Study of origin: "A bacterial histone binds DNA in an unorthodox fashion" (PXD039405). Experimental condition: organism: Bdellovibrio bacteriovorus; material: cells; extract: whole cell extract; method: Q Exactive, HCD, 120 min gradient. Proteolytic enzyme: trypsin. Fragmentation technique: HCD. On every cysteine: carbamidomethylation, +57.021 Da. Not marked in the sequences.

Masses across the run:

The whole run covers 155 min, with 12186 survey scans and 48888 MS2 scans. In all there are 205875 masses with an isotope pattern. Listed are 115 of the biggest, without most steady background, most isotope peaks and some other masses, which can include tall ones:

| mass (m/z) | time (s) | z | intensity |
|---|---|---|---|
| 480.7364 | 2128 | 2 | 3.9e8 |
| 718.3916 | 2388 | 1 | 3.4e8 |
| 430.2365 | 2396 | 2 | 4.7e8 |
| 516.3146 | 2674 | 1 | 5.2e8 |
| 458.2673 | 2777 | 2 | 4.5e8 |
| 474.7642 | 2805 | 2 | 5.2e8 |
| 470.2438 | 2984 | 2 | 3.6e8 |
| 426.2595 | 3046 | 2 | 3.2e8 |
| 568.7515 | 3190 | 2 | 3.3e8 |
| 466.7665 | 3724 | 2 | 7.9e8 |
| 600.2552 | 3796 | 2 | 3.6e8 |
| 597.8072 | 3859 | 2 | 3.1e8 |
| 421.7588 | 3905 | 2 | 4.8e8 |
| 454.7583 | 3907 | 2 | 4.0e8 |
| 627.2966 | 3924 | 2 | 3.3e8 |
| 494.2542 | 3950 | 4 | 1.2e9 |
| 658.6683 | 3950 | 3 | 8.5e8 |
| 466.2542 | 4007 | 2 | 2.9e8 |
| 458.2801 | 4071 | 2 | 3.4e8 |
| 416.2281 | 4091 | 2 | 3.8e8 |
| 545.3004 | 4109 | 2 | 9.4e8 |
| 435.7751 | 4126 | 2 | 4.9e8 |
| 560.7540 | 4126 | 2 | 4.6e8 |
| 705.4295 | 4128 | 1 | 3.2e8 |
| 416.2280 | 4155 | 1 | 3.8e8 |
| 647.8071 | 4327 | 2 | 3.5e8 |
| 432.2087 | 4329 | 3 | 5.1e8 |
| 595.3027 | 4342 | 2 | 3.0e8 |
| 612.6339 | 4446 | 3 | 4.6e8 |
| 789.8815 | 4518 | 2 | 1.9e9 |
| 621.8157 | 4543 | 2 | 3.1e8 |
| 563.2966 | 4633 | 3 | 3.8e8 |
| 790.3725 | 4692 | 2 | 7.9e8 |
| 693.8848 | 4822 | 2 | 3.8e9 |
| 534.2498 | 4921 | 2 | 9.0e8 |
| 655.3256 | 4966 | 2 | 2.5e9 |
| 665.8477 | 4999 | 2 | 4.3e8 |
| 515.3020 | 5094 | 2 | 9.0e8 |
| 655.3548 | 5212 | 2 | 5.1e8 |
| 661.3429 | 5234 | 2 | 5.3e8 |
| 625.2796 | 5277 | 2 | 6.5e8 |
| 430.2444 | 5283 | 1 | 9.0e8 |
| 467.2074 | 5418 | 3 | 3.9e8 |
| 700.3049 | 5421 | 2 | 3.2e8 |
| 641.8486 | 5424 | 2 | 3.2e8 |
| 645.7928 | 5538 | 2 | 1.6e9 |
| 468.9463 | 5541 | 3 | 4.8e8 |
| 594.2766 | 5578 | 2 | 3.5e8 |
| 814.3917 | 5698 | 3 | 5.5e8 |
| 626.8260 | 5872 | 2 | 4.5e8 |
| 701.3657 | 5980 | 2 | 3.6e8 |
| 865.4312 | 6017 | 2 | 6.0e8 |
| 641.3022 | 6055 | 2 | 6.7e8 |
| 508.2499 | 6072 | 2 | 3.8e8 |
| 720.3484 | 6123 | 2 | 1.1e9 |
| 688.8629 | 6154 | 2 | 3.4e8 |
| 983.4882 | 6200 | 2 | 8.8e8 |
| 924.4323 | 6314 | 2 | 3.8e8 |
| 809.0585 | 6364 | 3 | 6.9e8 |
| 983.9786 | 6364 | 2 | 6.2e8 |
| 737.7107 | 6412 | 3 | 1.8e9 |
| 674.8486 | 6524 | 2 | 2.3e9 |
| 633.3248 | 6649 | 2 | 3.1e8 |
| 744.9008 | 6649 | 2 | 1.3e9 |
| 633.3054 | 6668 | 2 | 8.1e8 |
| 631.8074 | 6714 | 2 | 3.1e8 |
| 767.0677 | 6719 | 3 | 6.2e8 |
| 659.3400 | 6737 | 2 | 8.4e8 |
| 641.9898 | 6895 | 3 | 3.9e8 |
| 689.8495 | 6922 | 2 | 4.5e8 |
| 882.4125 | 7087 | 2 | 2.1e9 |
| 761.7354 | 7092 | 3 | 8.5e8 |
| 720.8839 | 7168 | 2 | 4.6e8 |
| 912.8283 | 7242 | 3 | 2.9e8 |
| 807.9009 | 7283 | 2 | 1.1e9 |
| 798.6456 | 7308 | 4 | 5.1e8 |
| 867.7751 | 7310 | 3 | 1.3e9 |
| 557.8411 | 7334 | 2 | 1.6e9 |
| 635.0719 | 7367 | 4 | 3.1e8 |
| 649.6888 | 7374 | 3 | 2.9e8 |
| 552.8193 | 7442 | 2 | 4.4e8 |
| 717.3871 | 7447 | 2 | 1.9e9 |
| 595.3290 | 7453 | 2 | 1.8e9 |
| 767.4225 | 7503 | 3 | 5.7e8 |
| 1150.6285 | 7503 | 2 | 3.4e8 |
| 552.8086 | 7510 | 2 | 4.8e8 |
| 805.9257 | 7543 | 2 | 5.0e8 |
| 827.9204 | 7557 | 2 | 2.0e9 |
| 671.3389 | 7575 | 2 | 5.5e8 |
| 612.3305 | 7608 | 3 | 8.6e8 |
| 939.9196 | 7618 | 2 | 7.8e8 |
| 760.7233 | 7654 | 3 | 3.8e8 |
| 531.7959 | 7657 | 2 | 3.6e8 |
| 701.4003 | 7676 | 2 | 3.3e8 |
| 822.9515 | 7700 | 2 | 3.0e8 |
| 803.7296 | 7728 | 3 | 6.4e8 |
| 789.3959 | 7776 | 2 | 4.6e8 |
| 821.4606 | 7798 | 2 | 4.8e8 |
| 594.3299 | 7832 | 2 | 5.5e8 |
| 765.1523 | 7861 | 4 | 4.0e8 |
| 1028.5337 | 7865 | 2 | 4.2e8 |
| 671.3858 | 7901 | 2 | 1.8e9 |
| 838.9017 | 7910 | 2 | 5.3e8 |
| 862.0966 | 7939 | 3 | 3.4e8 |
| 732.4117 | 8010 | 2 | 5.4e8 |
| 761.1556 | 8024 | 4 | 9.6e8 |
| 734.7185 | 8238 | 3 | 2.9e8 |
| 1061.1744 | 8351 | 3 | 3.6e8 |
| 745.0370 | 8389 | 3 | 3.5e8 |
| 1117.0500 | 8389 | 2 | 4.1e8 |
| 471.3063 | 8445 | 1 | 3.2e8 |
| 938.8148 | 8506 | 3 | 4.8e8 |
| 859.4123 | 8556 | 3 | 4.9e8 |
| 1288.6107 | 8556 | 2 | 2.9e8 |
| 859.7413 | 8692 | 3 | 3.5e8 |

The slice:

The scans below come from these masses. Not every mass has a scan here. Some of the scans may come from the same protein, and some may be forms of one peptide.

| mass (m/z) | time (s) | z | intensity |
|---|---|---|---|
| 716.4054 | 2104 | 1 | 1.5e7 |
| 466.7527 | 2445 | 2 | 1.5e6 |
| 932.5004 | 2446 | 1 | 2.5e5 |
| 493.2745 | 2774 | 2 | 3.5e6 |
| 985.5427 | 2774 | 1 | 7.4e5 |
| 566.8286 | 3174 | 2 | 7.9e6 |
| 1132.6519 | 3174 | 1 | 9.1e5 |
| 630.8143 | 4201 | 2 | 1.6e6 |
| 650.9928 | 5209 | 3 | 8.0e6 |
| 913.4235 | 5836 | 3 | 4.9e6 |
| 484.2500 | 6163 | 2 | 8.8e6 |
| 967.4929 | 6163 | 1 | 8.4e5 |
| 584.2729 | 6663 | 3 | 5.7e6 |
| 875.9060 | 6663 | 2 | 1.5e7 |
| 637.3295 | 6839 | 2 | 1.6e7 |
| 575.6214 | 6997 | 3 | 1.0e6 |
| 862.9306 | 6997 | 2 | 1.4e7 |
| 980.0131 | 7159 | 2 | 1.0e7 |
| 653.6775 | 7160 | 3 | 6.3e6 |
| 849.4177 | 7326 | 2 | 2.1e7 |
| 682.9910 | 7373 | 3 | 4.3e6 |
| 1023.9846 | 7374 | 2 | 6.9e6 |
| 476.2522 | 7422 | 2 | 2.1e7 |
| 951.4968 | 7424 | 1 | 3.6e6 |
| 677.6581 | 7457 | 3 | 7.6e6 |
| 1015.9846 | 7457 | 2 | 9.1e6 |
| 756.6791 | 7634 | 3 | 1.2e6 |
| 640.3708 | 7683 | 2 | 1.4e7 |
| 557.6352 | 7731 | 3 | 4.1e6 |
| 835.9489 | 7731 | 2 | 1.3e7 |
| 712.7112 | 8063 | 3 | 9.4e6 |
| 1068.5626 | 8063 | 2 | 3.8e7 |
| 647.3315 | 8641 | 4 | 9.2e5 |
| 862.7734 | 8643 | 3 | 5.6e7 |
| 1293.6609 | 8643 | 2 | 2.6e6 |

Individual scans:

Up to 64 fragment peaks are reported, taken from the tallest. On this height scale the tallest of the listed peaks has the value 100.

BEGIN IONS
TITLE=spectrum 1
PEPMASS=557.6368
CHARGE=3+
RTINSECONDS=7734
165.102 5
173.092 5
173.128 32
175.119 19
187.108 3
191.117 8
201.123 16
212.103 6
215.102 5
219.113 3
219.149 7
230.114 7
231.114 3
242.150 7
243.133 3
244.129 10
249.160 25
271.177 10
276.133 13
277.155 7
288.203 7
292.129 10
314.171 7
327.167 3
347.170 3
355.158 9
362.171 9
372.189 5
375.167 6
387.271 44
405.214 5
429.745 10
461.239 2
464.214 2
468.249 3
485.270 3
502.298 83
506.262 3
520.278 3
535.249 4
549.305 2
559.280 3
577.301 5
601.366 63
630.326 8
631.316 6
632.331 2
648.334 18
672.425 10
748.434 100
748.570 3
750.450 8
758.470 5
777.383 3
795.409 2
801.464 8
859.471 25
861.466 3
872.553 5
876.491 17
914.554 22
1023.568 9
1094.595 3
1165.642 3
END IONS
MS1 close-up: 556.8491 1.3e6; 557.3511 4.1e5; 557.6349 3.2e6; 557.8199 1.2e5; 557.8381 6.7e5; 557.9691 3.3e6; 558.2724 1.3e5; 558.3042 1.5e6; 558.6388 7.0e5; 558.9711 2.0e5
Marked peaks: y1 = 175.119 | y2 = 288.203 | y3 = 387.271 | y4 = 502.298 | y5 = 601.366 | y6 = 748.434 | y7 = 876.491 | y8 = 1023.568 | y9 = 1094.595 | y10 = 1165.642 | b2 = 277.155 | b3 = 405.214 | b4 = 506.262 | b5 = 577.301 | b6 = 648.334 | b7 = 795.409 | y2-NH3 = 271.177 | y4-NH3 = 485.270 | y7-NH3 = 859.471 | y7-H2O++ = 429.745 | b6-H2O = 630.326 | a2 = 249.160 | a5 = 549.305 | internal TA = 173.092 | internal VD-CO = 187.108 | internal AF-CO = 191.117 | internal QT-H2O = 212.103 | internal VD = 215.102 | internal AF = 219.113 | internal QT = 230.114 | internal TAA = 244.129 | internal FQ = 276.133 | internal YQ = 292.129 | internal VDV = 314.171 | internal AFQ = 347.170 | internal FVD = 362.171 | internal QTAA = 372.189 | internal FVDV = 461.239 | internal YQTA = 464.214
Peptide candidates:
- LYQTAAFQFVDVIR (confident, 99%)
Protein: Tetratricopeptide repeat protein (Bd0831, Q6MPL8)

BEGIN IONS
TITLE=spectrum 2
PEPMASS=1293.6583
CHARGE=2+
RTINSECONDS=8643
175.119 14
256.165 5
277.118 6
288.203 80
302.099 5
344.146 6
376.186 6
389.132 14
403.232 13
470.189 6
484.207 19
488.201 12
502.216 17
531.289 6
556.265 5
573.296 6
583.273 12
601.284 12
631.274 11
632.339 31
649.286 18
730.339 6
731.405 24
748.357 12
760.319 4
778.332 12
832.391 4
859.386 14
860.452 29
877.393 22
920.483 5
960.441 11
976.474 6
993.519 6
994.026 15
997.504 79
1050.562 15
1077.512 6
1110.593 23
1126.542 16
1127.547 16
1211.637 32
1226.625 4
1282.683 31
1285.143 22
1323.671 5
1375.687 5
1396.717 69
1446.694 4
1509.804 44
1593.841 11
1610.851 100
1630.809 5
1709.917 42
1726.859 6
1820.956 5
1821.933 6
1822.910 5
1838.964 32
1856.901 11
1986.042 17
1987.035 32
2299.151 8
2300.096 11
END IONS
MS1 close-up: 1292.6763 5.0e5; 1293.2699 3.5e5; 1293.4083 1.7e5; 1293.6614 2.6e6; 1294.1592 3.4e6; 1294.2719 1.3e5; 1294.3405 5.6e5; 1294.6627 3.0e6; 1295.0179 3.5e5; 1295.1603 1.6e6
Marked peaks: y1 = 175.119 | y2 = 288.203 | y3 = 403.232 | y4 = 531.289 | y5 = 632.339 | y6 = 731.405 | y7 = 860.452 | y8 = 997.504 | y9 = 1110.593 | y10 = 1211.637 | y11 = 1282.683 | y12 = 1396.717 | y13 = 1509.804 | y14 = 1610.851 | y15 = 1709.917 | y16 = 1838.964 | y17 = 1986.042 | y17++ = 993.519 | b5 = 488.201 | b6 = 601.284 | b7 = 748.357 | b8 = 877.393 | b9 = 976.474 | b10 = 1077.512 | b13 = 1375.687 | b16 = 1726.859 | b21 = 2299.151 | y14-NH3 = 1593.841 | y16-H2O = 1820.956 | y16-NH3 = 1821.933 | b5-H2O = 470.189 | b6-H2O = 583.273 | b7-H2O = 730.339 | b8-H2O = 859.386 | precursor-NH3++ = 1285.143 | internal FE = 277.118 | internal ADD = 302.099 | internal DDL = 344.146 | internal DLF = 376.186 | internal SADD = 389.132 | y17 iso1 = 1987.035
Peptide candidates:
- VSADDLFEVTLNATIHEVTQDLR (confident, 99%)
Protein: HTH cro/C1-type domain-containing protein (Bd2497, Q6MKA9)

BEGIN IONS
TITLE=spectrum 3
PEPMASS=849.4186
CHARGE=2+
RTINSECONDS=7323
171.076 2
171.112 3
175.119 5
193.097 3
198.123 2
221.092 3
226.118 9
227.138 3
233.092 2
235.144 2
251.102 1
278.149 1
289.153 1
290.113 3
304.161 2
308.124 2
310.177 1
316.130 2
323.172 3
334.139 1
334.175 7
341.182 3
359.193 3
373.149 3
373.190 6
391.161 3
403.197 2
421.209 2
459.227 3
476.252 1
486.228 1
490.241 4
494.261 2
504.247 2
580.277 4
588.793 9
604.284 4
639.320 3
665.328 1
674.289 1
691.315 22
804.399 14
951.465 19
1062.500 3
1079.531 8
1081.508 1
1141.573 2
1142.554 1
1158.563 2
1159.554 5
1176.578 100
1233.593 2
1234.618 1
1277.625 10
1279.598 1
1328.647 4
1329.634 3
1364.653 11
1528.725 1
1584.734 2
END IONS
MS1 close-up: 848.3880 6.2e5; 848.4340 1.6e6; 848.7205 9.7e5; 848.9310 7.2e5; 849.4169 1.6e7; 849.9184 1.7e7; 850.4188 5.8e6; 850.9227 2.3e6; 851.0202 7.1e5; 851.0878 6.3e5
Marked peaks: y1 = 175.119 | y2 = 304.161 | y3 = 490.241 | y4 = 604.284 | y5 = 691.315 | y6 = 804.399 | y7 = 951.465 | y8 = 1079.531 | y9 = 1176.578 | y9++ = 588.793 | y10 = 1277.625 | y10++ = 639.320 | y11 = 1364.653 | y13 = 1584.734 | b2 = 171.112 | b3 = 334.175 | b4 = 421.209 | y5-NH3 = 674.289 | y8-NH3 = 1062.500 | y9-H2O = 1158.563 | y9-NH3 = 1159.554 | y9-NH3++ = 580.277 | b4-H2O = 403.197 | b5-H2O = 504.247 | internal GY-CO = 193.097 | internal PQ-CO = 198.123 | internal GY = 221.092 | internal PQ = 226.118 | internal YS-H2O = 233.092 | internal YS = 251.102 | internal GYS-H2O = 290.113 | internal GYS = 308.124 | internal WE = 316.130 | internal QFIS = 476.252
Peptide candidates:
- LGYSTPQFISNWER (confident, 99%)
Protein: HTH cro/C1-type domain-containing protein (Bd2497, Q6MKA9)

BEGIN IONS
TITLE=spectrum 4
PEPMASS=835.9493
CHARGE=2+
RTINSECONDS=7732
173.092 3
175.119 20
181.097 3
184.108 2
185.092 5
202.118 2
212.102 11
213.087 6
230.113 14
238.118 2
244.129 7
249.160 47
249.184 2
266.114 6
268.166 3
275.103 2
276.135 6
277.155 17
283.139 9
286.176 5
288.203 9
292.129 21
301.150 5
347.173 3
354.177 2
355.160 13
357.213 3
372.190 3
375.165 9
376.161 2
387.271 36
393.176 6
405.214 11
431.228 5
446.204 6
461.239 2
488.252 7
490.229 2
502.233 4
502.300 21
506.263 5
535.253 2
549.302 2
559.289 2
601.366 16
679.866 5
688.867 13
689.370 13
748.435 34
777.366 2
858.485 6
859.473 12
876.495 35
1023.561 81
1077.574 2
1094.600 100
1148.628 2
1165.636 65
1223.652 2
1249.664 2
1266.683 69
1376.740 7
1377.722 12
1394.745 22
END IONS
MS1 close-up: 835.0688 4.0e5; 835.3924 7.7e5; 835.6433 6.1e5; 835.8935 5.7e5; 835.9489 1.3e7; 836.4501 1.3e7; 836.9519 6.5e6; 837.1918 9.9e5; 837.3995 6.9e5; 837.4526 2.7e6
The same neutral mass as scan 1, at another charge and at about the same time. Shared peaks include scan 1's y3, y4, y5, y6, y7, y8, y9 and y10.
Marked peaks: y1 = 175.119 | y2 = 288.203 | y3 = 387.271 | y4 = 502.300 | y5 = 601.366 | y6 = 748.435 | y7 = 876.495 | y8 = 1023.561 | y9 = 1094.600 | y10 = 1165.636 | y11 = 1266.683 | y12 = 1394.745 | b2 = 277.155 | b3 = 405.214 | b4 = 506.263 | y7-H2O = 858.485 | y7-NH3 = 859.473 | y9-NH3 = 1077.574 | y11-NH3 = 1249.664 | y12-H2O = 1376.740 | y12-NH3 = 1377.722 | y12-H2O++ = 688.867 | b4-H2O = 488.252 | b5-H2O = 559.289 | a2 = 249.160 | internal TA = 173.092 | internal QT-CO = 202.118 | internal QT-H2O = 212.102 | internal QT = 230.113 | internal TAA = 244.129 | internal FQ = 276.135 | internal QTA-H2O = 283.139 | internal YQ = 292.129 | internal QTA = 301.150 | internal AFQ = 347.173 | internal QTAA = 372.190 | internal YQT-H2O = 375.165 | internal YQT = 393.176 | internal FVDV = 461.239 | internal QFVD = 490.229 | y12-H2O++ iso1 = 689.370
Peptide candidates:
- LYQTAAFQFVDVIR (confident, 99%)
Protein: Tetratricopeptide repeat protein (Bd0831, Q6MPL8)

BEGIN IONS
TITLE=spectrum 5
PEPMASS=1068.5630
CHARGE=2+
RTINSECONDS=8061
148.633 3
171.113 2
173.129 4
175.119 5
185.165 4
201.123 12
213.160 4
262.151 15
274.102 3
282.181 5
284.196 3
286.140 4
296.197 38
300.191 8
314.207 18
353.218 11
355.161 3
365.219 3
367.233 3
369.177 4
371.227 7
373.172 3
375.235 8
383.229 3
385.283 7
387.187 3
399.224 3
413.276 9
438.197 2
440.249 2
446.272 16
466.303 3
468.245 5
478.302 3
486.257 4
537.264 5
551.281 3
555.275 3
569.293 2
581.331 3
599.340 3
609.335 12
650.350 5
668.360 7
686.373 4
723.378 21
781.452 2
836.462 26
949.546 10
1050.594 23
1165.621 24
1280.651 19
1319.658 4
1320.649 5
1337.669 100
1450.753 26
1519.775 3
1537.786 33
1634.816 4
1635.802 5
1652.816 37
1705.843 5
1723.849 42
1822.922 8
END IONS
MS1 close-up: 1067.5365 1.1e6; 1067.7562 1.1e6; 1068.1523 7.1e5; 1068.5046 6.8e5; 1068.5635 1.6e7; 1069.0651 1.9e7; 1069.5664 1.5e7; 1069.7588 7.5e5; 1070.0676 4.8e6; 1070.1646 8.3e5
Marked peaks: y1 = 175.119 | y2 = 262.151 | y3 = 375.235 | y4 = 446.272 | y5 = 609.335 | y6 = 723.378 | y7 = 836.462 | y8 = 949.546 | y9 = 1050.594 | y10 = 1165.621 | y11 = 1280.651 | y12 = 1337.669 | y13 = 1450.753 | y14 = 1537.786 | y15 = 1652.816 | y16 = 1723.849 | y17 = 1822.922 | b2 = 201.123 | b3 = 314.207 | b4 = 413.276 | b6 = 599.340 | b7 = 686.373 | y12-H2O = 1319.658 | y12-NH3 = 1320.649 | y14-H2O = 1519.775 | y15-H2O = 1634.816 | y16-H2O = 1705.843 | b3-H2O = 296.197 | b5-H2O = 466.303 | b6-H2O = 581.331 | b7-H2O = 668.360 | b8-H2O = 781.452 | a2 = 173.129 | a4 = 385.283 | internal VA = 171.113 | internal IV-CO = 185.165 | internal IV = 213.160 | internal ADS = 274.102 | internal SIV-H2O = 282.181 | internal IVA = 284.196 | internal VAD = 286.140 | internal SIV = 300.191 | internal SIVA = 371.227 | internal VADS = 373.172 | internal ADSL = 387.187 | internal IVAD = 399.224
Peptide candidates:
- LSIVADSLGDDTILNYAISR (confident, 99%)
Protein: Tetratricopeptide repeat protein (Bd0831, Q6MPL8)

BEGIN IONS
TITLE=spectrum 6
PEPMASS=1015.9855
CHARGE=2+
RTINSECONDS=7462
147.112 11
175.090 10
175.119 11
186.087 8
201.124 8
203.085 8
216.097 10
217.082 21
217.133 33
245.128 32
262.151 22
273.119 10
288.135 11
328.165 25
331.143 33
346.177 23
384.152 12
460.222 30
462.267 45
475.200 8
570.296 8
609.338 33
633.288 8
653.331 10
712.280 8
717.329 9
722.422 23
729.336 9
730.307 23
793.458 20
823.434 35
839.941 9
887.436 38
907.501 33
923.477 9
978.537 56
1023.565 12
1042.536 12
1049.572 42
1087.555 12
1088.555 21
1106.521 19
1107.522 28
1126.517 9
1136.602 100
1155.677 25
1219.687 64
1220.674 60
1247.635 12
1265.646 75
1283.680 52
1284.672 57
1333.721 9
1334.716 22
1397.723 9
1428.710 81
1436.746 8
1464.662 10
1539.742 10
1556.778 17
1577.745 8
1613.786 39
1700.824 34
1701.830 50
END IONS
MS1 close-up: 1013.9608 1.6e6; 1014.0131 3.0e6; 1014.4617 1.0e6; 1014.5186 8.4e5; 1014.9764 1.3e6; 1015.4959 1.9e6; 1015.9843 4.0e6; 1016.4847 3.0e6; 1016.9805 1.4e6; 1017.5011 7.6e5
Marked peaks: y1 = 175.119 | y2 = 262.151 | y4 = 462.267 | y5 = 609.338 | y6 = 722.422 | y7 = 793.458 | y8 = 907.501 | y9 = 978.537 | y10 = 1049.572 | y11 = 1136.602 | y12 = 1265.646 | y13 = 1428.710 | y14 = 1556.778 | y15 = 1613.786 | y16 = 1700.824 | b2 = 203.085 | b3 = 331.143 | b5 = 475.200 | y2-NH3 = 245.128 | y12-H2O = 1247.635 | y14-NH3 = 1539.742 | a2 = 175.090 | internal GQ = 186.087 | internal SL = 201.124 | internal QS = 216.097 | internal ES = 217.082 | internal QSG = 273.119 | y16 iso1 = 1701.830
Peptide candidates:
- MAQSGQYESAANALFSLSR (confident, 99%)
Protein: Tetratricopeptide repeat protein (Bd0831, Q6MPL8)

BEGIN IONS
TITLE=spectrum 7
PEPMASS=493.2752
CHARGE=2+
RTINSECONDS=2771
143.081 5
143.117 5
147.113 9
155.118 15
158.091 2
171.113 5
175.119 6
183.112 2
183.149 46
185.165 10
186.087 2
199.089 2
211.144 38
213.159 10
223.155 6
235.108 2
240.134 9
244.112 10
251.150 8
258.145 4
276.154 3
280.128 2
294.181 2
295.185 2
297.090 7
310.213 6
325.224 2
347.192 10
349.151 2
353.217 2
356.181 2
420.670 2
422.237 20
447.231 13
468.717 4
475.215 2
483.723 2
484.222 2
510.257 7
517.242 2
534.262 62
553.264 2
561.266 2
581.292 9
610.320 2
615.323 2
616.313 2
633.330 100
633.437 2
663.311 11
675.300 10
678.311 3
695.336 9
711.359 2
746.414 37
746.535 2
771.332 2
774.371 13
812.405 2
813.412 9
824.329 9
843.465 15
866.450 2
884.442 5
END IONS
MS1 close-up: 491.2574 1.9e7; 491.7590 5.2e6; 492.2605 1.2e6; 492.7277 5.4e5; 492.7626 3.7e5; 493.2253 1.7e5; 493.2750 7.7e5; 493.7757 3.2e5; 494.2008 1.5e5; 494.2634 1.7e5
Marked peaks: y1 = 175.119 | y4 = 447.231 | y5 = 534.262 | y6 = 633.330 | y7 = 746.414 | y8 = 843.465 | y8++ = 422.237 | b2 = 143.081 | b3 = 240.134 | b4 = 353.217 | y1-NH3 = 158.091 | y6-H2O = 615.323 | a4 = 325.224 | internal PL-CO = 183.149 | internal LV-CO = 185.165 | internal PL = 211.144 | internal LV = 213.159 | internal PLV = 310.213
Peptide candidates:
- AAPLVSGNTR (confident, 99%)
Protein: Tetratricopeptide repeat protein (Bd0831, Q6MPL8)

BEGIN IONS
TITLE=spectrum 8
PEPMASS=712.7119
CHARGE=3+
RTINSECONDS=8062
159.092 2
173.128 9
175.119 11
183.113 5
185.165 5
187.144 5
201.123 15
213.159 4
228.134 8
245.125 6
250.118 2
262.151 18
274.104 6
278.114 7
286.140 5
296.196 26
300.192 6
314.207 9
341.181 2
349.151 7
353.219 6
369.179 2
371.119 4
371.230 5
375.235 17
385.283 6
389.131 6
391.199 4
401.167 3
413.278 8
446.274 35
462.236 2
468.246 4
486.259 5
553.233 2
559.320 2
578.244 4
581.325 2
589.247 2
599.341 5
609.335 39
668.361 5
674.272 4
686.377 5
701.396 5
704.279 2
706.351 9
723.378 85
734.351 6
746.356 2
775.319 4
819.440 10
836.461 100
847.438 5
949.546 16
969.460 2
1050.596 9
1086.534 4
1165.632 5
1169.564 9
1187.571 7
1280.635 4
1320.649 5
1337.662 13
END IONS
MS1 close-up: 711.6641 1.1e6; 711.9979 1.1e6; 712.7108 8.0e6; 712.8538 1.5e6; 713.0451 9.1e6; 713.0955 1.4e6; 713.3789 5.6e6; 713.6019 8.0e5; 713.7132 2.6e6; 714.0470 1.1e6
The same neutral mass as scan 5, in a different charge state and at about the same time. Shared peaks include scan 5's y5, y6, y7, y8, y9, y10, y11 and y12.
Marked peaks: y1 = 175.119 | y2 = 262.151 | y3 = 375.235 | y4 = 446.274 | y5 = 609.335 | y6 = 723.378 | y7 = 836.461 | y8 = 949.546 | y9 = 1050.596 | y10 = 1165.632 | y11 = 1280.635 | y12 = 1337.662 | b2 = 201.123 | b3 = 314.207 | b4 = 413.278 | b6 = 599.341 | b7 = 686.377 | b11 = 1086.534 | b12 = 1187.571 | y2-NH3 = 245.125 | y6-NH3 = 706.351 | y7-NH3 = 819.440 | y12-NH3 = 1320.649 | b2-H2O = 183.113 | b3-H2O = 296.196 | b6-H2O = 581.325 | b7-H2O = 668.361 | b12-H2O = 1169.564 | a2 = 173.128 | a4 = 385.283 | internal IV-CO = 185.165 | internal IV = 213.159 | internal LN = 228.134 | internal NY-CO = 250.118 | internal ADS = 274.104 | internal NY = 278.114 | internal VAD = 286.140 | internal SIV = 300.192 | internal NYA = 349.151 | internal SIVA = 371.230 | internal GDDT = 389.131 | internal LNY = 391.199 | internal LGDD = 401.167 | internal LNYA = 462.236
Peptide candidates:
- LSIVADSLGDDTILNYAISR (confident, 99%)
Protein: Tetratricopeptide repeat protein (Bd0831, Q6MPL8)

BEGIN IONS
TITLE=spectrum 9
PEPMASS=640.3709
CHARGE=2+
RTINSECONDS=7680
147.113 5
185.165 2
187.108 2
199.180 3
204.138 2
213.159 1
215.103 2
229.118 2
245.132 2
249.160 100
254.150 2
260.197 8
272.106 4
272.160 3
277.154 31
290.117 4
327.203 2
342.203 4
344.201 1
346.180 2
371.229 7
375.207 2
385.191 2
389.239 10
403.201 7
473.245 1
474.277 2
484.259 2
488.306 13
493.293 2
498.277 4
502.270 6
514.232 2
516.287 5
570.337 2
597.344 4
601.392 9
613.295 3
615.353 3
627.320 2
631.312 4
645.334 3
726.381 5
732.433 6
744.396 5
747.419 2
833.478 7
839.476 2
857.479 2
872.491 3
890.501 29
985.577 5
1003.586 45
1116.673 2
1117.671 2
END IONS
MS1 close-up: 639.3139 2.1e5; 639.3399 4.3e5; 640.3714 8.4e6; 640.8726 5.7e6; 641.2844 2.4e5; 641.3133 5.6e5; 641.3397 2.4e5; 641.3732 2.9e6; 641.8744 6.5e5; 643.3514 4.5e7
Marked peaks: y1 = 147.113 | y2 = 260.197 | y3 = 389.239 | y4 = 488.306 | y5 = 601.392 | y6 = 732.433 | y7 = 833.478 | y8 = 890.501 | y9 = 1003.586 | y10 = 1116.673 | b2 = 277.154 | y3-H2O = 371.229 | y8-H2O = 872.491 | y9-H2O = 985.577 | y9-H2O++ = 493.293 | a2 = 249.160 | internal LV-CO = 185.165 | internal LV = 213.159 | internal VE = 229.118 | internal ML = 245.132 | internal LGT-H2O = 254.150 | internal GTM-H2O = 272.106 | internal LGT = 272.160 | internal GTM = 290.117 | internal LVE = 342.203 | internal MLV = 344.201 | internal TML = 346.180 | internal LGTM = 403.201 | internal MLVE = 473.245 | y10 iso1 = 1117.671
Peptide candidates:
- YILGTMLVELK (confident, 99%)
Protein: Tetratricopeptide repeat protein (Bd0831, Q6MPL8)

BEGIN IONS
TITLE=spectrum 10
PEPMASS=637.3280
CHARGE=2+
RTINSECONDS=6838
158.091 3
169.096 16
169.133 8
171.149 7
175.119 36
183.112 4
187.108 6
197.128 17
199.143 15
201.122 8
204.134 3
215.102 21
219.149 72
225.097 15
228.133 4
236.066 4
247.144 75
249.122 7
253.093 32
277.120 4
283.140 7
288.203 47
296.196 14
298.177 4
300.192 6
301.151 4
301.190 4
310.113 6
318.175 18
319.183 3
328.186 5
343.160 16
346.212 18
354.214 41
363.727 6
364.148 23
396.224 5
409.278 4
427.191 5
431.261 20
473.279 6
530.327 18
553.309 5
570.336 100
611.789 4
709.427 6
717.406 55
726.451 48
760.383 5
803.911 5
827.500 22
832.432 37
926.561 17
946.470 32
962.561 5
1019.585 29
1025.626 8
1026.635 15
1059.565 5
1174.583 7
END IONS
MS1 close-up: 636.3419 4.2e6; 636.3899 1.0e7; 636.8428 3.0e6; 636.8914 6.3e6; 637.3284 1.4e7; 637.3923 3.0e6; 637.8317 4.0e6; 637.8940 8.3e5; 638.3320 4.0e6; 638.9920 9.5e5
Marked peaks: y1 = 175.119 | y2 = 288.203 | y4 = 473.279 | y5 = 570.336 | y6 = 717.406 | y7 = 832.432 | y8 = 946.470 | y9 = 1059.565 | y10 = 1174.583 | b2 = 215.102 | b3 = 328.186 | y1-NH3 = 158.091 | y5-NH3 = 553.309 | a2 = 187.108 | a3 = 300.192 | internal PAN = 283.140 | internal DLN = 343.160 | internal PANL = 396.224
Peptide candidates:
- VDLNDFPANLR (confident, 99%)
Protein: Tetratricopeptide repeat protein (Bd0831, Q6MPL8)
Looks chimeric with: FVVVTPVVLNGK (2+), giving y2 = 204.134 | b2 = 247.144 | y3 = 318.175 | b3 = 346.212 | y4 = 431.261 | y5 = 530.327 | y7 = 726.451 | y8 = 827.500 | y9 = 926.561

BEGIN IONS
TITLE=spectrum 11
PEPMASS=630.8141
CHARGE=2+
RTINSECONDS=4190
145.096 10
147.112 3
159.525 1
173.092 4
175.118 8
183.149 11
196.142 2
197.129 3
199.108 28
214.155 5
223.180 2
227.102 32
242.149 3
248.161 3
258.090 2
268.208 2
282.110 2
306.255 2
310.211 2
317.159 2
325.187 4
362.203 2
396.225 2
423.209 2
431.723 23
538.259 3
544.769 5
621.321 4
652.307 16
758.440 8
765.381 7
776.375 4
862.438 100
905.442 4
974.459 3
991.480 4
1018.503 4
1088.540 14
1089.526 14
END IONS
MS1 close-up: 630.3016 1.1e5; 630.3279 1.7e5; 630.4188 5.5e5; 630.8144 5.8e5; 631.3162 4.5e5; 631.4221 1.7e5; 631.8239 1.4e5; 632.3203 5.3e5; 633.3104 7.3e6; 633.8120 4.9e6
Marked peaks: y1 = 175.118 | y4 = 538.259 | y5 = 652.307 | y6 = 765.381 | y7 = 862.438 | y7++ = 431.723 | y8 = 991.480 | y9 = 1088.540 | y9++ = 544.769 | b2 = 173.092 | y7-NH3++ = 423.209 | y8-NH3 = 974.459 | a2 = 145.096 | a3 = 242.149 | internal PE-CO = 199.108 | internal PE = 227.102 | internal PLN = 325.187 | internal PLNA = 396.225
Peptide candidates:
- TAPEPLNAYER (confident, 99%)
Protein: Efflux pump component MtrF (mtrF, Q6MHA6)

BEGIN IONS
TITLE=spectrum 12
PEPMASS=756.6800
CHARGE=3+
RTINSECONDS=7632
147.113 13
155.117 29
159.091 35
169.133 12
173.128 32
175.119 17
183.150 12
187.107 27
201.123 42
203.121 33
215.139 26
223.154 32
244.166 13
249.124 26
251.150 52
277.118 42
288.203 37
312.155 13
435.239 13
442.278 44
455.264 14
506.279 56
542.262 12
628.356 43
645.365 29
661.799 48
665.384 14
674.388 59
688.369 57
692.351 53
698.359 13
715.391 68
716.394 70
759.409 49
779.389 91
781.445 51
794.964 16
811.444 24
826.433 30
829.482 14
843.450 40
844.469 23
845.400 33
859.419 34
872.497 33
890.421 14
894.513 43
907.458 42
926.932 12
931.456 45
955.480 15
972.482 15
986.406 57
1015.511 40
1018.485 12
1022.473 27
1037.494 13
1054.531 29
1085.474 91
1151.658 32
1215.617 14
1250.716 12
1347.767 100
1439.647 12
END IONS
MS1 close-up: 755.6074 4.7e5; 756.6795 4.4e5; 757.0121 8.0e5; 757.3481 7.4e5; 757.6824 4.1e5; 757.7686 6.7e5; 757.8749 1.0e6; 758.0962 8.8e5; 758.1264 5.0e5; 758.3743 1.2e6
Marked peaks: y1 = 175.119 | y2 = 288.203 | y3 = 435.239 | y4 = 506.279 | y5 = 692.351 | y6 = 779.389 | b8 = 986.406 | b9 = 1085.474 | y4-CH4SO = 442.278 | y5-CH4SO = 628.356 | y6-CH4SO = 715.391 | y7-CH4SO = 843.450 | y7-NH3 = 890.421 | y8-H2O = 1018.485 | b3-H2O = 312.155 | immonium W = 159.091
Peptide candidates:
- DTLM[Oxidation]WHDAVFEQSWAM[Oxidation]LR (confident, 99%)
Protein: Tetratricopeptide repeat protein (Bd0831, Q6MPL8)

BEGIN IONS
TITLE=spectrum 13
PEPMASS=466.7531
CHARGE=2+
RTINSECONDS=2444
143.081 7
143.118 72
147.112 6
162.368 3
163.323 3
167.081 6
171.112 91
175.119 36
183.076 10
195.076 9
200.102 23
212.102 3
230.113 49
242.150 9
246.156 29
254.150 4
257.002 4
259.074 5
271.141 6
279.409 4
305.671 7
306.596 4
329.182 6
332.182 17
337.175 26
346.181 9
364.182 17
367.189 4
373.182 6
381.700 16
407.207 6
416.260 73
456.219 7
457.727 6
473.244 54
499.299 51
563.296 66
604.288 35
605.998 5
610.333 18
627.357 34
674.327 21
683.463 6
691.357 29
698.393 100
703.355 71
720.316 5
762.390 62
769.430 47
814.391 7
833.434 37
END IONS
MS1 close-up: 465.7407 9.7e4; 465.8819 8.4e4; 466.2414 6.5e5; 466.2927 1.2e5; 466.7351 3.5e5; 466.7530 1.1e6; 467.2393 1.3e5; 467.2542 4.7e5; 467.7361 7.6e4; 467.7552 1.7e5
Marked peaks: y1 = 175.119 | y2 = 246.156 | y4 = 416.260 | y5 = 563.296 | y6 = 691.357 | y6++ = 346.181 | y7 = 762.390 | y7++ = 381.700 | y8 = 833.434 | b2 = 171.112 | b3 = 242.150 | y5-CH4SO = 499.299 | y6-CH4SO = 627.357 | y6-NH3 = 674.327 | y7-CH4SO = 698.393 | y7-NH3++ = 373.182 | y8-CH4SO = 769.430 | a2 = 143.118 | internal AA = 143.081 | internal AQ = 200.102 | internal AAQ = 271.141
Peptide candidates:
- VAAQM[Oxidation]GLAR (confident, 99%)
Protein: Tetratricopeptide repeat protein (Bd0831, Q6MPL8)

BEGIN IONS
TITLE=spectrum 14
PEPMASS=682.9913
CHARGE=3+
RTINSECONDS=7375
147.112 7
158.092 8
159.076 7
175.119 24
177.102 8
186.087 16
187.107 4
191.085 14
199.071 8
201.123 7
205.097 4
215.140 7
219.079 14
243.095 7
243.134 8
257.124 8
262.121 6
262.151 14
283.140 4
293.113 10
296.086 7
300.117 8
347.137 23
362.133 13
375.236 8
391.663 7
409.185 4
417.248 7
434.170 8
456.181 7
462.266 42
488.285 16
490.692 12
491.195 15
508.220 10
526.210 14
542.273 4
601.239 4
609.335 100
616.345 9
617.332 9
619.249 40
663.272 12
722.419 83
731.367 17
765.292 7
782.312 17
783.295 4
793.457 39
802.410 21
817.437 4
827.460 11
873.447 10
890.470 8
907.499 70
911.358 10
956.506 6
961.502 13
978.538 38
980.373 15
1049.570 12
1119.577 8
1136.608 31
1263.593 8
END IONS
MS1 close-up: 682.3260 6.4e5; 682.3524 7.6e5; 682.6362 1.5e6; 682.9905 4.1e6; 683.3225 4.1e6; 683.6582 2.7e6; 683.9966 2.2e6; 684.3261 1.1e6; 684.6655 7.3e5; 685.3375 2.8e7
Compared with scan 6, the neutral mass is about 16.00 Da heavier. The peaks in common include scan 6's y4, y5, y6, y7, y8, y9, y10 and y11. Moved by the same mass: scan 6's b2 to 219.079, b3 to 347.137, b5 to 491.195.
Marked peaks: y1 = 175.119 | y2 = 262.151 | y3 = 375.236 | y4 = 462.266 | y5 = 609.335 | y6 = 722.419 | y7 = 793.457 | y8 = 907.499 | y9 = 978.538 | y10 = 1049.570 | y11 = 1136.608 | b2 = 219.079 | b3 = 347.137 | b4 = 434.170 | b5 = 491.195 | b6 = 619.249 | b7 = 782.312 | b8 = 911.358 | y1-NH3 = 158.092 | y8-NH3 = 890.470 | y9-NH3 = 961.502 | y11-NH3 = 1119.577 | b3-CH4SO = 283.140 | b6-H2O = 601.239 | b7-NH3 = 765.292 | b9-H2O = 980.373 | a2 = 191.085 | internal SA = 159.076 | internal GQ = 186.087 | internal SL = 201.123 | internal AAN = 257.124 | internal YE = 293.113
Peptide candidates:
- M[Oxidation]AQSGQYESAANALFSLSR (confident, 99%)
Protein: Tetratricopeptide repeat protein (Bd0831, Q6MPL8)
Looks chimeric with: GFGFVEMSDDSAADQAIER (3+), giving b2 = 205.097 | b3 = 262.121 | b4 = 409.185 | y3 = 417.248 | y4 = 488.285 | y5 = 616.345 | y6 = 731.367 | y7 = 802.410 | y8 = 873.447

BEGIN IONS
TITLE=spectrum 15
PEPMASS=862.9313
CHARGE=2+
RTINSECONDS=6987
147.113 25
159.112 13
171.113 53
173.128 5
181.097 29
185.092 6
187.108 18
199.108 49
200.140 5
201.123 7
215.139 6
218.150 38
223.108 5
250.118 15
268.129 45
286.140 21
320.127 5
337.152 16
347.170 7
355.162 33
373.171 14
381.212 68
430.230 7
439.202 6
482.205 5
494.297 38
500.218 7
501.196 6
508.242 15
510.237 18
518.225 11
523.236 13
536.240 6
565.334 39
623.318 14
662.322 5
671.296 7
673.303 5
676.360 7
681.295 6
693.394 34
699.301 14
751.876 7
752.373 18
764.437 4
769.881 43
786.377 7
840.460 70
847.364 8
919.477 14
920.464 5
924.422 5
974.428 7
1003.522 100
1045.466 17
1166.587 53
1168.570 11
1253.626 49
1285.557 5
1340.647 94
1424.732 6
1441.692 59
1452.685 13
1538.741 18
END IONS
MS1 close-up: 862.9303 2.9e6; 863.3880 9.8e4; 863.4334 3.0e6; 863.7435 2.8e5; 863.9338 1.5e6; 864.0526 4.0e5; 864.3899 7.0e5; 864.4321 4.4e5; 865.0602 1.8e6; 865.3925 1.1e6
Marked peaks: y1 = 147.113 | y2 = 218.150 | y3 = 381.212 | y4 = 494.297 | y5 = 565.334 | y6 = 693.394 | y7 = 840.460 | y8 = 1003.522 | y9 = 1166.587 | y10 = 1253.626 | y11 = 1340.647 | y12 = 1441.692 | y13 = 1538.741 | y13++ = 769.881 | b2 = 187.108 | y2-H2O = 200.140 | y2-NH3 = 201.123 | y6-NH3 = 676.360 | y11-NH3++ = 662.322 | a2 = 159.112 | internal PT-CO = 171.113 | internal PT-H2O = 181.097 | internal SP = 185.092 | internal PT = 199.108 | internal SPT-H2O = 268.129 | internal SPT = 286.140 | internal FQA = 347.170 | internal SPTS = 373.171 | internal SSYY = 501.196 | internal YFQA = 510.237 | internal PTSSYY = 699.301
Peptide candidates:
- VSPTSSYYFQALYAK (confident, 99%)
Protein: Tetratricopeptide repeat protein (Bd0831, Q6MPL8)

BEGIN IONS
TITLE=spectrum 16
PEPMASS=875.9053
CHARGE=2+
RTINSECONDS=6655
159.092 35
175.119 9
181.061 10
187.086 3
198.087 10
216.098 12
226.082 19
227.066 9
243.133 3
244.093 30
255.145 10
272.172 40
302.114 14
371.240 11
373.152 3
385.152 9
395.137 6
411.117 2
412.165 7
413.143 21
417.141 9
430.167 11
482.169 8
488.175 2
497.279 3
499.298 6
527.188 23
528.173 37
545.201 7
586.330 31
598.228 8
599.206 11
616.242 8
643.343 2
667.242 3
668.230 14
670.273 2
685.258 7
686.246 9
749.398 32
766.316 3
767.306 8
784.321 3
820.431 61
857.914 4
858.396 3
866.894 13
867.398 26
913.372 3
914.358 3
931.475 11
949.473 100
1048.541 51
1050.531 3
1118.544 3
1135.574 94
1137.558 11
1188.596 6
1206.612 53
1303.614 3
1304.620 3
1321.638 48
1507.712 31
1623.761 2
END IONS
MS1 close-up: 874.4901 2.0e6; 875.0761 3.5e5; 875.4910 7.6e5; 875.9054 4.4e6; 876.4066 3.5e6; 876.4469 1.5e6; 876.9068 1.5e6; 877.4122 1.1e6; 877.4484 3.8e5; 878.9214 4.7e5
Marked peaks: y1 = 175.119 | y2 = 272.172 | y3 = 371.240 | y4 = 499.298 | y5 = 586.330 | y6 = 749.398 | y7 = 820.431 | y8 = 949.473 | y9 = 1048.541 | y10 = 1135.574 | y11 = 1206.612 | y12 = 1321.638 | y13 = 1507.712 | b2 = 244.093 | b4 = 545.201 | b5 = 616.242 | y2-NH3 = 255.145 | y10-NH3 = 1118.544 | y11-H2O = 1188.596 | y12-NH3 = 1304.620 | b2-H2O = 226.082 | b2-NH3 = 227.066 | b3-H2O = 412.165 | b3-NH3 = 413.143 | b4-H2O = 527.188 | b4-NH3 = 528.173 | b5-H2O = 598.228 | b5-NH3 = 599.206 | b6-H2O = 685.258 | b6-NH3 = 686.246 | b7-H2O = 784.321 | b8-H2O = 913.372 | b8-NH3 = 914.358 | a2 = 216.098 | precursor-H2O++ = 866.894 | precursor-NH3++ = 867.398 | internal DW = 302.114 | internal WDA = 373.152 | internal DWD = 417.141 | internal DWDA = 488.175 | immonium W = 159.092
Peptide candidates:
- QDWDASVEAYSQVPR (confident, 99%)
Protein: Tetratricopeptide repeat protein (Bd0831, Q6MPL8)

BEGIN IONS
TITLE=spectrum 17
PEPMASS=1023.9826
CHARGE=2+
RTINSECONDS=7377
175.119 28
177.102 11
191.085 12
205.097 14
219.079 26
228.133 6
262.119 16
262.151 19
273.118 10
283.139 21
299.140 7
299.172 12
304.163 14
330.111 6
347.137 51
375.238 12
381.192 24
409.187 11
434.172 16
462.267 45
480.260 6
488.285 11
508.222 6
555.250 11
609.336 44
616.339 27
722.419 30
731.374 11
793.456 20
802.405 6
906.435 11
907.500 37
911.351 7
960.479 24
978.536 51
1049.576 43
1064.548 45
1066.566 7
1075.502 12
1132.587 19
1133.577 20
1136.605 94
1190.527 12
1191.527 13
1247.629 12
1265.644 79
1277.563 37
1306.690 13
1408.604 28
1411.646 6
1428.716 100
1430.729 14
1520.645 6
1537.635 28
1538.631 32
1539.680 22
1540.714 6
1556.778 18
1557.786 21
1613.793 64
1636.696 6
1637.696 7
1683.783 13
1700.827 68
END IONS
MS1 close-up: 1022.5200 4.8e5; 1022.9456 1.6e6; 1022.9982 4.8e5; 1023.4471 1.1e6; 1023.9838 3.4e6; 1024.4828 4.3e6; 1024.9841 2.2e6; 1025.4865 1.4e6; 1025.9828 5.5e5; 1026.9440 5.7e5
The same neutral mass as scan 14, in a different charge state and at about the same time. Shared peaks include that scan's y4, y5, y6, y7, y8, y9, y10 and y11.
Marked peaks: y1 = 175.119 | y2 = 262.151 | y3 = 375.238 | y4 = 462.267 | y5 = 609.336 | y6 = 722.419 | y7 = 793.456 | y8 = 907.500 | y9 = 978.536 | y10 = 1049.576 | y11 = 1136.605 | y12 = 1265.644 | y13 = 1428.716 | y14 = 1556.778 | y15 = 1613.793 | y16 = 1700.827 | b2 = 219.079 | b3 = 347.137 | b4 = 434.172 | b8 = 911.351 | y12-H2O = 1247.629 | y16-NH3 = 1683.783 | y17-NH3++ = 906.435 | b3-CH4SO = 283.139 | b3-NH3 = 330.111 | b6-CH4SO = 555.250 | a2 = 191.085 | internal QSG = 273.118 | internal NAL = 299.172 | y14 iso1 = 1557.786
Peptide candidates:
- M[Oxidation]AQSGQYESAANALFSLSR (confident, 99%)
Protein: Tetratricopeptide repeat protein (Bd0831, Q6MPL8)
Looks chimeric with: GFGFVEMSDDSAADQAIER (2+), giving b2 = 205.097 | b3 = 262.119 | y2 = 304.163 | b4 = 409.187 | y4 = 488.285 | y5 = 616.339 | y7 = 802.405 | y9 = 960.479 | y10 = 1075.502 | y11 = 1190.527 | y12 = 1277.563 | y13 = 1408.604 | y14 = 1537.635

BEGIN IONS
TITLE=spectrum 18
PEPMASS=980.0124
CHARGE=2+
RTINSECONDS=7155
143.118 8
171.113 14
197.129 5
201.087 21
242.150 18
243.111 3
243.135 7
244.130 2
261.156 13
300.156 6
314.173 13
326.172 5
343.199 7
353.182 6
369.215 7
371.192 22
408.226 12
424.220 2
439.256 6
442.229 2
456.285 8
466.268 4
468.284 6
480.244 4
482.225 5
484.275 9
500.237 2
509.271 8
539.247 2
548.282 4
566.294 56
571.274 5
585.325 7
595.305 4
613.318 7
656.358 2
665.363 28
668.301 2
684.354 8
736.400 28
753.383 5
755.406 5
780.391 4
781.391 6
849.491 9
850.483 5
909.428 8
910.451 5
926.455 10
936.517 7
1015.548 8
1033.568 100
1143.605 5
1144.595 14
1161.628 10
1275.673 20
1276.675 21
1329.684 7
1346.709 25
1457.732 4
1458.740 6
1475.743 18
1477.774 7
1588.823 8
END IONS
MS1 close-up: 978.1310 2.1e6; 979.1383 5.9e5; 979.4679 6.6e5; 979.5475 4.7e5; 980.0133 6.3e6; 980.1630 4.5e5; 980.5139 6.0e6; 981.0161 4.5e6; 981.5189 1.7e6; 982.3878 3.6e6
Marked peaks: y2 = 261.156 | y3 = 408.226 | y4 = 509.271 | y5 = 566.294 | y6 = 665.363 | y7 = 736.400 | y8 = 849.491 | y9 = 936.517 | y10 = 1033.568 | y11 = 1161.628 | y12 = 1275.673 | y13 = 1346.709 | y14 = 1475.743 | y15 = 1588.823 | b2 = 171.113 | b3 = 242.150 | b4 = 371.192 | b5 = 484.275 | b6 = 613.318 | b7 = 684.354 | b9 = 926.455 | y2-NH3 = 244.130 | y5-H2O = 548.282 | y10-H2O = 1015.548 | y11-H2O = 1143.605 | y11-NH3 = 1144.595 | y13-NH3 = 1329.684 | y14-H2O = 1457.732 | y14-NH3 = 1458.740 | b4-H2O = 353.182 | b5-H2O = 466.268 | b6-H2O = 595.305 | b8-H2O = 780.391 | b9-NH3 = 909.428 | a2 = 143.118 | a4 = 343.199 | a5 = 456.285 | a6 = 585.325 | a7 = 656.358 | internal AE = 201.087 | internal NQ = 243.111 | internal EL = 243.135 | internal LAE = 314.173 | internal PSLA = 369.215 | internal PSLAV = 468.284 | y12 iso1 = 1276.675
Peptide candidates:
- GLAELEANQPSLAVGTFNK (confident, 99%)
Protein: Tetratricopeptide repeat protein (Bd0831, Q6MPL8)

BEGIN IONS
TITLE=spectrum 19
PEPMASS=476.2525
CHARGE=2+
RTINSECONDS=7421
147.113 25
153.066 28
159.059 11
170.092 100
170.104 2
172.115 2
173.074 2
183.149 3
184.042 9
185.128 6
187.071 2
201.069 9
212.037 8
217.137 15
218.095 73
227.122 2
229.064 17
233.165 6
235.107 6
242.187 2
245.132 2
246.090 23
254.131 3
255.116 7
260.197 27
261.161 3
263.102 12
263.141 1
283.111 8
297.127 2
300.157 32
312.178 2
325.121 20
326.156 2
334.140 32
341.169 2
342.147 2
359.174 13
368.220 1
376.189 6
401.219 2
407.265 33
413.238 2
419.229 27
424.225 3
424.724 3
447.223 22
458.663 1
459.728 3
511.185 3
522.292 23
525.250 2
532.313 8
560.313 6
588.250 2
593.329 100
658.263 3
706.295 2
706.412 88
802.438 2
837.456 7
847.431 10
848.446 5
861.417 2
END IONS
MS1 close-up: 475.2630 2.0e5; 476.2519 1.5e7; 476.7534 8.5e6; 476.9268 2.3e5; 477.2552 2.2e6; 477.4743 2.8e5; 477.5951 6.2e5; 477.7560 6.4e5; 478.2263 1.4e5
Marked peaks: y1 = 147.113 | y2 = 260.197 | y3 = 407.265 | y4 = 522.292 | y5 = 593.329 | y6 = 706.412 | y7 = 837.456 | y7++ = 419.229 | b2 = 246.090 | b3 = 359.174 | y2-H2O = 242.187 | b2-NH3 = 229.064 | b3-NH3 = 342.147 | a2 = 218.095 | internal LA = 185.128 | internal AD = 187.071 | internal ML-CO = 217.137 | internal FL-CO = 233.165 | internal DF-CO = 235.107 | internal ML = 245.132 | internal FL = 261.161 | internal DF = 263.102 | internal LAD = 300.157 | internal ADF = 334.140 | internal DFL = 376.189 | internal LADF = 447.223
Peptide candidates:
- NMLADFLK (confident, 99%)
Protein: HTH cro/C1-type domain-containing protein (Bd2497, Q6MKA9)

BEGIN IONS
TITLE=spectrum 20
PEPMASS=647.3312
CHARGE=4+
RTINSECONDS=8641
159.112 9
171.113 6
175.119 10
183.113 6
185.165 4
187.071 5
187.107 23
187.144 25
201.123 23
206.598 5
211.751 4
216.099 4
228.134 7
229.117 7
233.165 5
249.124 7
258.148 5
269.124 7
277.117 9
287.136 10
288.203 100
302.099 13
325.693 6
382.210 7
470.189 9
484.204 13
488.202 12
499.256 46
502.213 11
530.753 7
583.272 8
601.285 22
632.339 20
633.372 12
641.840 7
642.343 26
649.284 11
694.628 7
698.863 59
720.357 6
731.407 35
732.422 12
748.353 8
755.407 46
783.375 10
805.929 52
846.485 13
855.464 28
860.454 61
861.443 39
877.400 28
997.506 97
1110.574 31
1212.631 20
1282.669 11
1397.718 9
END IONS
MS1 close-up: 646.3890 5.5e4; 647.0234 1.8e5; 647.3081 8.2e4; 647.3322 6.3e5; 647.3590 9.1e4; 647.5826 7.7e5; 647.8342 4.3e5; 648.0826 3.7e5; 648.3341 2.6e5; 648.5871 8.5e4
Same neutral mass as scan 2, at another charge and at about the same time. The peaks in common include that scan's y1, y2, y5, y6, y7, y8, y9 and y11.
Marked peaks: y1 = 175.119 | y2 = 288.203 | y5 = 632.339 | y6 = 731.407 | y7 = 860.454 | y8 = 997.506 | y8++ = 499.256 | y9 = 1110.574 | y11 = 1282.669 | y11++ = 641.840 | y12++ = 698.863 | y13++ = 755.407 | y14++ = 805.929 | y15++ = 855.464 | b2 = 187.107 | b3 = 258.148 | b5 = 488.202 | b6 = 601.285 | b7 = 748.353 | b8 = 877.400 | b5-H2O = 470.189 | b6-H2O = 583.272 | a2 = 159.112 | a7 = 720.357 | internal VT-H2O = 183.113 | internal AD = 187.071 | internal VT = 201.123 | internal LN = 228.134 | internal DL = 229.117 | internal FE-CO = 249.124 | internal NAT-H2O = 269.124 | internal FE = 277.117 | internal NAT = 287.136 | internal ADD = 302.099
Peptide candidates:
- VSADDLFEVTLNATIHEVTQDLR (confident, 99%)
Protein: HTH cro/C1-type domain-containing protein (Bd2497, Q6MKA9)

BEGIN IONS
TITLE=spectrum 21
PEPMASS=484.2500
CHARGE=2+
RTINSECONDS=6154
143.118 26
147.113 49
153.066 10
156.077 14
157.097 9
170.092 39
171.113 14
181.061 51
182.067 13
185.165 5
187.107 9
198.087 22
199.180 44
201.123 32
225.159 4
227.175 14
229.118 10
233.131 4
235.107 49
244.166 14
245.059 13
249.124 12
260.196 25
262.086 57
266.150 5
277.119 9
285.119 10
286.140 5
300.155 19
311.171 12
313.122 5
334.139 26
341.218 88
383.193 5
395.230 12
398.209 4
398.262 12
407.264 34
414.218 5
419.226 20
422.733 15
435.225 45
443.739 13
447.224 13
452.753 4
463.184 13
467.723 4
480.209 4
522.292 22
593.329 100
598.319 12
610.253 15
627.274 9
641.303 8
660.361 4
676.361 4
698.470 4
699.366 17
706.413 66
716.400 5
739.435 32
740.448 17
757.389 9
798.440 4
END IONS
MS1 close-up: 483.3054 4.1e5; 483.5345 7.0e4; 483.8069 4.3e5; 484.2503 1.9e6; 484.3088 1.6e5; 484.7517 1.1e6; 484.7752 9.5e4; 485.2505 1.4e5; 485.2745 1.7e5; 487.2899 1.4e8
Against scan 19, this peptide measures about 16.00 Da heavier. The peaks in common include that scan's y1, y2, y3, y4, y5 and y6. Shifted by that mass: scan 19's b2 to 262.086.
Marked peaks: y1 = 147.113 | y2 = 260.196 | y3 = 407.264 | y4 = 522.292 | y5 = 593.329 | y6 = 706.413 | b2 = 262.086 | b2-CH4SO = 198.087 | b2-NH3 = 245.059 | b3-CH4SO = 311.171 | b7-CH4SO = 757.389 | internal LAD = 300.155 | internal ADF = 334.139 | internal LADF = 447.224
Peptide candidates:
- NM[Oxidation]LADFLK (confident, 99%)
Protein: HTH cro/C1-type domain-containing protein (Bd2497, Q6MKA9)

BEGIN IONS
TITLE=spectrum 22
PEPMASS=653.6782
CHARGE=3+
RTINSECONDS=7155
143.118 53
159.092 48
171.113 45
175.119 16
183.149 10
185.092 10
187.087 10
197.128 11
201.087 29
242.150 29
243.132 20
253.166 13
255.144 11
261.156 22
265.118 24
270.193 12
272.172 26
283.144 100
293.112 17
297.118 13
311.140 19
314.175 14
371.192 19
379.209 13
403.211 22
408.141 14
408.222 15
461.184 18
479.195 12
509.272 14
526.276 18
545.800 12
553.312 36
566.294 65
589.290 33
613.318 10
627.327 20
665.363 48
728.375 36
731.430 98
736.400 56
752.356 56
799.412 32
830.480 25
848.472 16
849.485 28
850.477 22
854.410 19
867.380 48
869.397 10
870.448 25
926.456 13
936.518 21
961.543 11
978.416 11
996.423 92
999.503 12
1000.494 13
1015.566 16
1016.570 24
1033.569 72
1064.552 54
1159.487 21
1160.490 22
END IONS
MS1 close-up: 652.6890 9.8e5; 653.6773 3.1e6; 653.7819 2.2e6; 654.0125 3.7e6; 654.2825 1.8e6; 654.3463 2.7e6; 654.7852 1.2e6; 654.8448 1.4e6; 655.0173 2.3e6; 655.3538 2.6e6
The same neutral mass as scan 18, at another charge and at about the same time. Recurring here: that scan's y3, y4, y5, y6, y7, y8, y9 and y10.
Marked peaks: y2 = 261.156 | y3 = 408.222 | y4 = 509.272 | y5 = 566.294 | y6 = 665.363 | y7 = 736.400 | y8 = 849.485 | y9 = 936.518 | y10 = 1033.569 | b2 = 171.113 | b3 = 242.150 | b4 = 371.192 | b6 = 613.318 | b9 = 926.456 | y10-H2O = 1015.566 | a2 = 143.118
Peptide candidates:
- GLAELEANQPSLAVGTFNK (confident, 99%)
Protein: Tetratricopeptide repeat protein (Bd0831, Q6MPL8)

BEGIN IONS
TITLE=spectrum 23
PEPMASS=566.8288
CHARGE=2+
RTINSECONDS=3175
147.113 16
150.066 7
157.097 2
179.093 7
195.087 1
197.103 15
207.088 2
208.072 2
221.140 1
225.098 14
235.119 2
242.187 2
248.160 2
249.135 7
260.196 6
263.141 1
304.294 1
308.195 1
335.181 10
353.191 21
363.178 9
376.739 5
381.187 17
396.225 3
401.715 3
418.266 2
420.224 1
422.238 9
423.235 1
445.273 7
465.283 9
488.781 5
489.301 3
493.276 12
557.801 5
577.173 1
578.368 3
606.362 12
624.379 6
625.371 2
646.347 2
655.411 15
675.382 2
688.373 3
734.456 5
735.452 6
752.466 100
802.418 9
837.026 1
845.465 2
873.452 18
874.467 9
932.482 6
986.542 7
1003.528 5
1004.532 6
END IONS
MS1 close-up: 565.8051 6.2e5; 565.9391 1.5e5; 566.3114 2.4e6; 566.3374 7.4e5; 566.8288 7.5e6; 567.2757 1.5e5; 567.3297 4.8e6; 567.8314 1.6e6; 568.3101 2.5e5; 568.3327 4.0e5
Marked peaks: y1 = 147.113 | y2 = 260.196 | y4 = 445.273 | y6 = 655.411 | y7 = 752.466 | y7++ = 376.739 | y9++ = 488.781 | b2 = 157.097 | b4 = 381.187 | b7 = 688.373 | b8 = 802.418 | b8++ = 401.715 | b9 = 873.452 | b10 = 986.542 | y2-H2O = 242.187 | b4-H2O = 363.178 | a4 = 353.191 | a9 = 845.465 | internal SH-CO = 197.103 | internal SH-H2O = 207.088 | internal SH = 225.098 | internal HP = 235.119 | internal PPI = 308.195 | internal PINA = 396.225 | internal PPIN = 422.238 | internal PPINA = 493.276 | internal PPINAL = 606.362
Peptide candidates:
- GVSHPPINALK (confident, 99%)
Protein: HTH cro/C1-type domain-containing protein (Bd2497, Q6MKA9)
Looks chimeric with: KAEQWATGLK (2+), giving y4 = 418.266 | y5 = 489.301 | y6 = 675.382 | y8 = 932.482

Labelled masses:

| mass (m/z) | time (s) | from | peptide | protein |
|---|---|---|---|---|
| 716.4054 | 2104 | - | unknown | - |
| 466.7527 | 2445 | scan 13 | VAAQM[Oxidation]GLAR | Tetratricopeptide repeat protein (Q6MPL8) |
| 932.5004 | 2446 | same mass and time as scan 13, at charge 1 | VAAQM[Oxidation]GLAR | Tetratricopeptide repeat protein (Q6MPL8) |
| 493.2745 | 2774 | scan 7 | AAPLVSGNTR | Tetratricopeptide repeat protein (Q6MPL8) |
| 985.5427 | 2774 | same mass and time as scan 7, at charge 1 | AAPLVSGNTR | Tetratricopeptide repeat protein (Q6MPL8) |
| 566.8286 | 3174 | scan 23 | GVSHPPINALK | HTH cro/C1-type domain-containing protein (Q6MKA9) |
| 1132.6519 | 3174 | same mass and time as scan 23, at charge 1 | GVSHPPINALK | HTH cro/C1-type domain-containing protein (Q6MKA9) |
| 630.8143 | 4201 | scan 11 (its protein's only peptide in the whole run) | TAPEPLNAYER | mtrF (rests on one peptide) |
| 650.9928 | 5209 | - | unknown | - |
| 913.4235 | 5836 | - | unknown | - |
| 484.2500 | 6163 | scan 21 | NM[Oxidation]LADFLK | HTH cro/C1-type domain-containing protein (Q6MKA9) |
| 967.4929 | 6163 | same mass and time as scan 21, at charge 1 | NM[Oxidation]LADFLK | HTH cro/C1-type domain-containing protein (Q6MKA9) |
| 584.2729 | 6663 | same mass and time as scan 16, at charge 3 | QDWDASVEAYSQVPR | Tetratricopeptide repeat protein (Q6MPL8) |
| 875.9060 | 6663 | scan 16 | QDWDASVEAYSQVPR | Tetratricopeptide repeat protein (Q6MPL8) |
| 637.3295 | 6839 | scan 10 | VDLNDFPANLR | Tetratricopeptide repeat protein (Q6MPL8) |
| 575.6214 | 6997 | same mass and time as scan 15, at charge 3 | VSPTSSYYFQALYAK | Tetratricopeptide repeat protein (Q6MPL8) |
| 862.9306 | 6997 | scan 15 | VSPTSSYYFQALYAK | Tetratricopeptide repeat protein (Q6MPL8) |
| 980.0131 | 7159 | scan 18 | GLAELEANQPSLAVGTFNK | Tetratricopeptide repeat protein (Q6MPL8) |
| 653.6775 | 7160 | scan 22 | GLAELEANQPSLAVGTFNK | Tetratricopeptide repeat protein (Q6MPL8) |
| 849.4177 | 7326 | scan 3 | LGYSTPQFISNWER | HTH cro/C1-type domain-containing protein (Q6MKA9) |
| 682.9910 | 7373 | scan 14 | M[Oxidation]AQSGQYESAANALFSLSR | Tetratricopeptide repeat protein (Q6MPL8) |
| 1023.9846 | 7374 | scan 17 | M[Oxidation]AQSGQYESAANALFSLSR | Tetratricopeptide repeat protein (Q6MPL8) |
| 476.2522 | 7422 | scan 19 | NMLADFLK | HTH cro/C1-type domain-containing protein (Q6MKA9) |
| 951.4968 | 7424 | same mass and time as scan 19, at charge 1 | NMLADFLK | HTH cro/C1-type domain-containing protein (Q6MKA9) |
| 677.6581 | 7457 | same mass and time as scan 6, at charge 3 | MAQSGQYESAANALFSLSR | Tetratricopeptide repeat protein (Q6MPL8) |
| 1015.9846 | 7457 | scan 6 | MAQSGQYESAANALFSLSR | Tetratricopeptide repeat protein (Q6MPL8) |
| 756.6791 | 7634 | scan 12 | DTLM[Oxidation]WHDAVFEQSWAM[Oxidation]LR | Tetratricopeptide repeat protein (Q6MPL8) |
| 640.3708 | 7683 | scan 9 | YILGTMLVELK | Tetratricopeptide repeat protein (Q6MPL8) |
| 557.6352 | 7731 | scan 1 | LYQTAAFQFVDVIR | Tetratricopeptide repeat protein (Q6MPL8) |
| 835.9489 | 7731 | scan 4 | LYQTAAFQFVDVIR | Tetratricopeptide repeat protein (Q6MPL8) |
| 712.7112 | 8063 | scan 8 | LSIVADSLGDDTILNYAISR | Tetratricopeptide repeat protein (Q6MPL8) |
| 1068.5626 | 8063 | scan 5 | LSIVADSLGDDTILNYAISR | Tetratricopeptide repeat protein (Q6MPL8) |
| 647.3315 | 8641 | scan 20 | VSADDLFEVTLNATIHEVTQDLR | HTH cro/C1-type domain-containing protein (Q6MKA9) |
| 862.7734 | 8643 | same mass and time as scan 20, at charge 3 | VSADDLFEVTLNATIHEVTQDLR | HTH cro/C1-type domain-containing protein (Q6MKA9) |
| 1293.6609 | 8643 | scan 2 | VSADDLFEVTLNATIHEVTQDLR | HTH cro/C1-type domain-containing protein (Q6MKA9) |

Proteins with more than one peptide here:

- Scans 1, 4, 5, 6, 7, 8, 9, 10, 12, 13, 14, 15, 16, 17, 18 and 22: 11 peptides of Tetratricopeptide repeat protein (Bd0831, Q6MPL8). These scans cover residues 37-46, 60-78, 91-115, 129-159, 186-219, 235-243 and 249-281 of its 529 residues.
- Scans 2, 3, 19, 20, 21 and 23: 4 peptides of HTH cro/C1-type domain-containing protein (Bd2497, Q6MKA9). These scans cover residues 5-12, 29-53 and 61-83 of its 92 residues.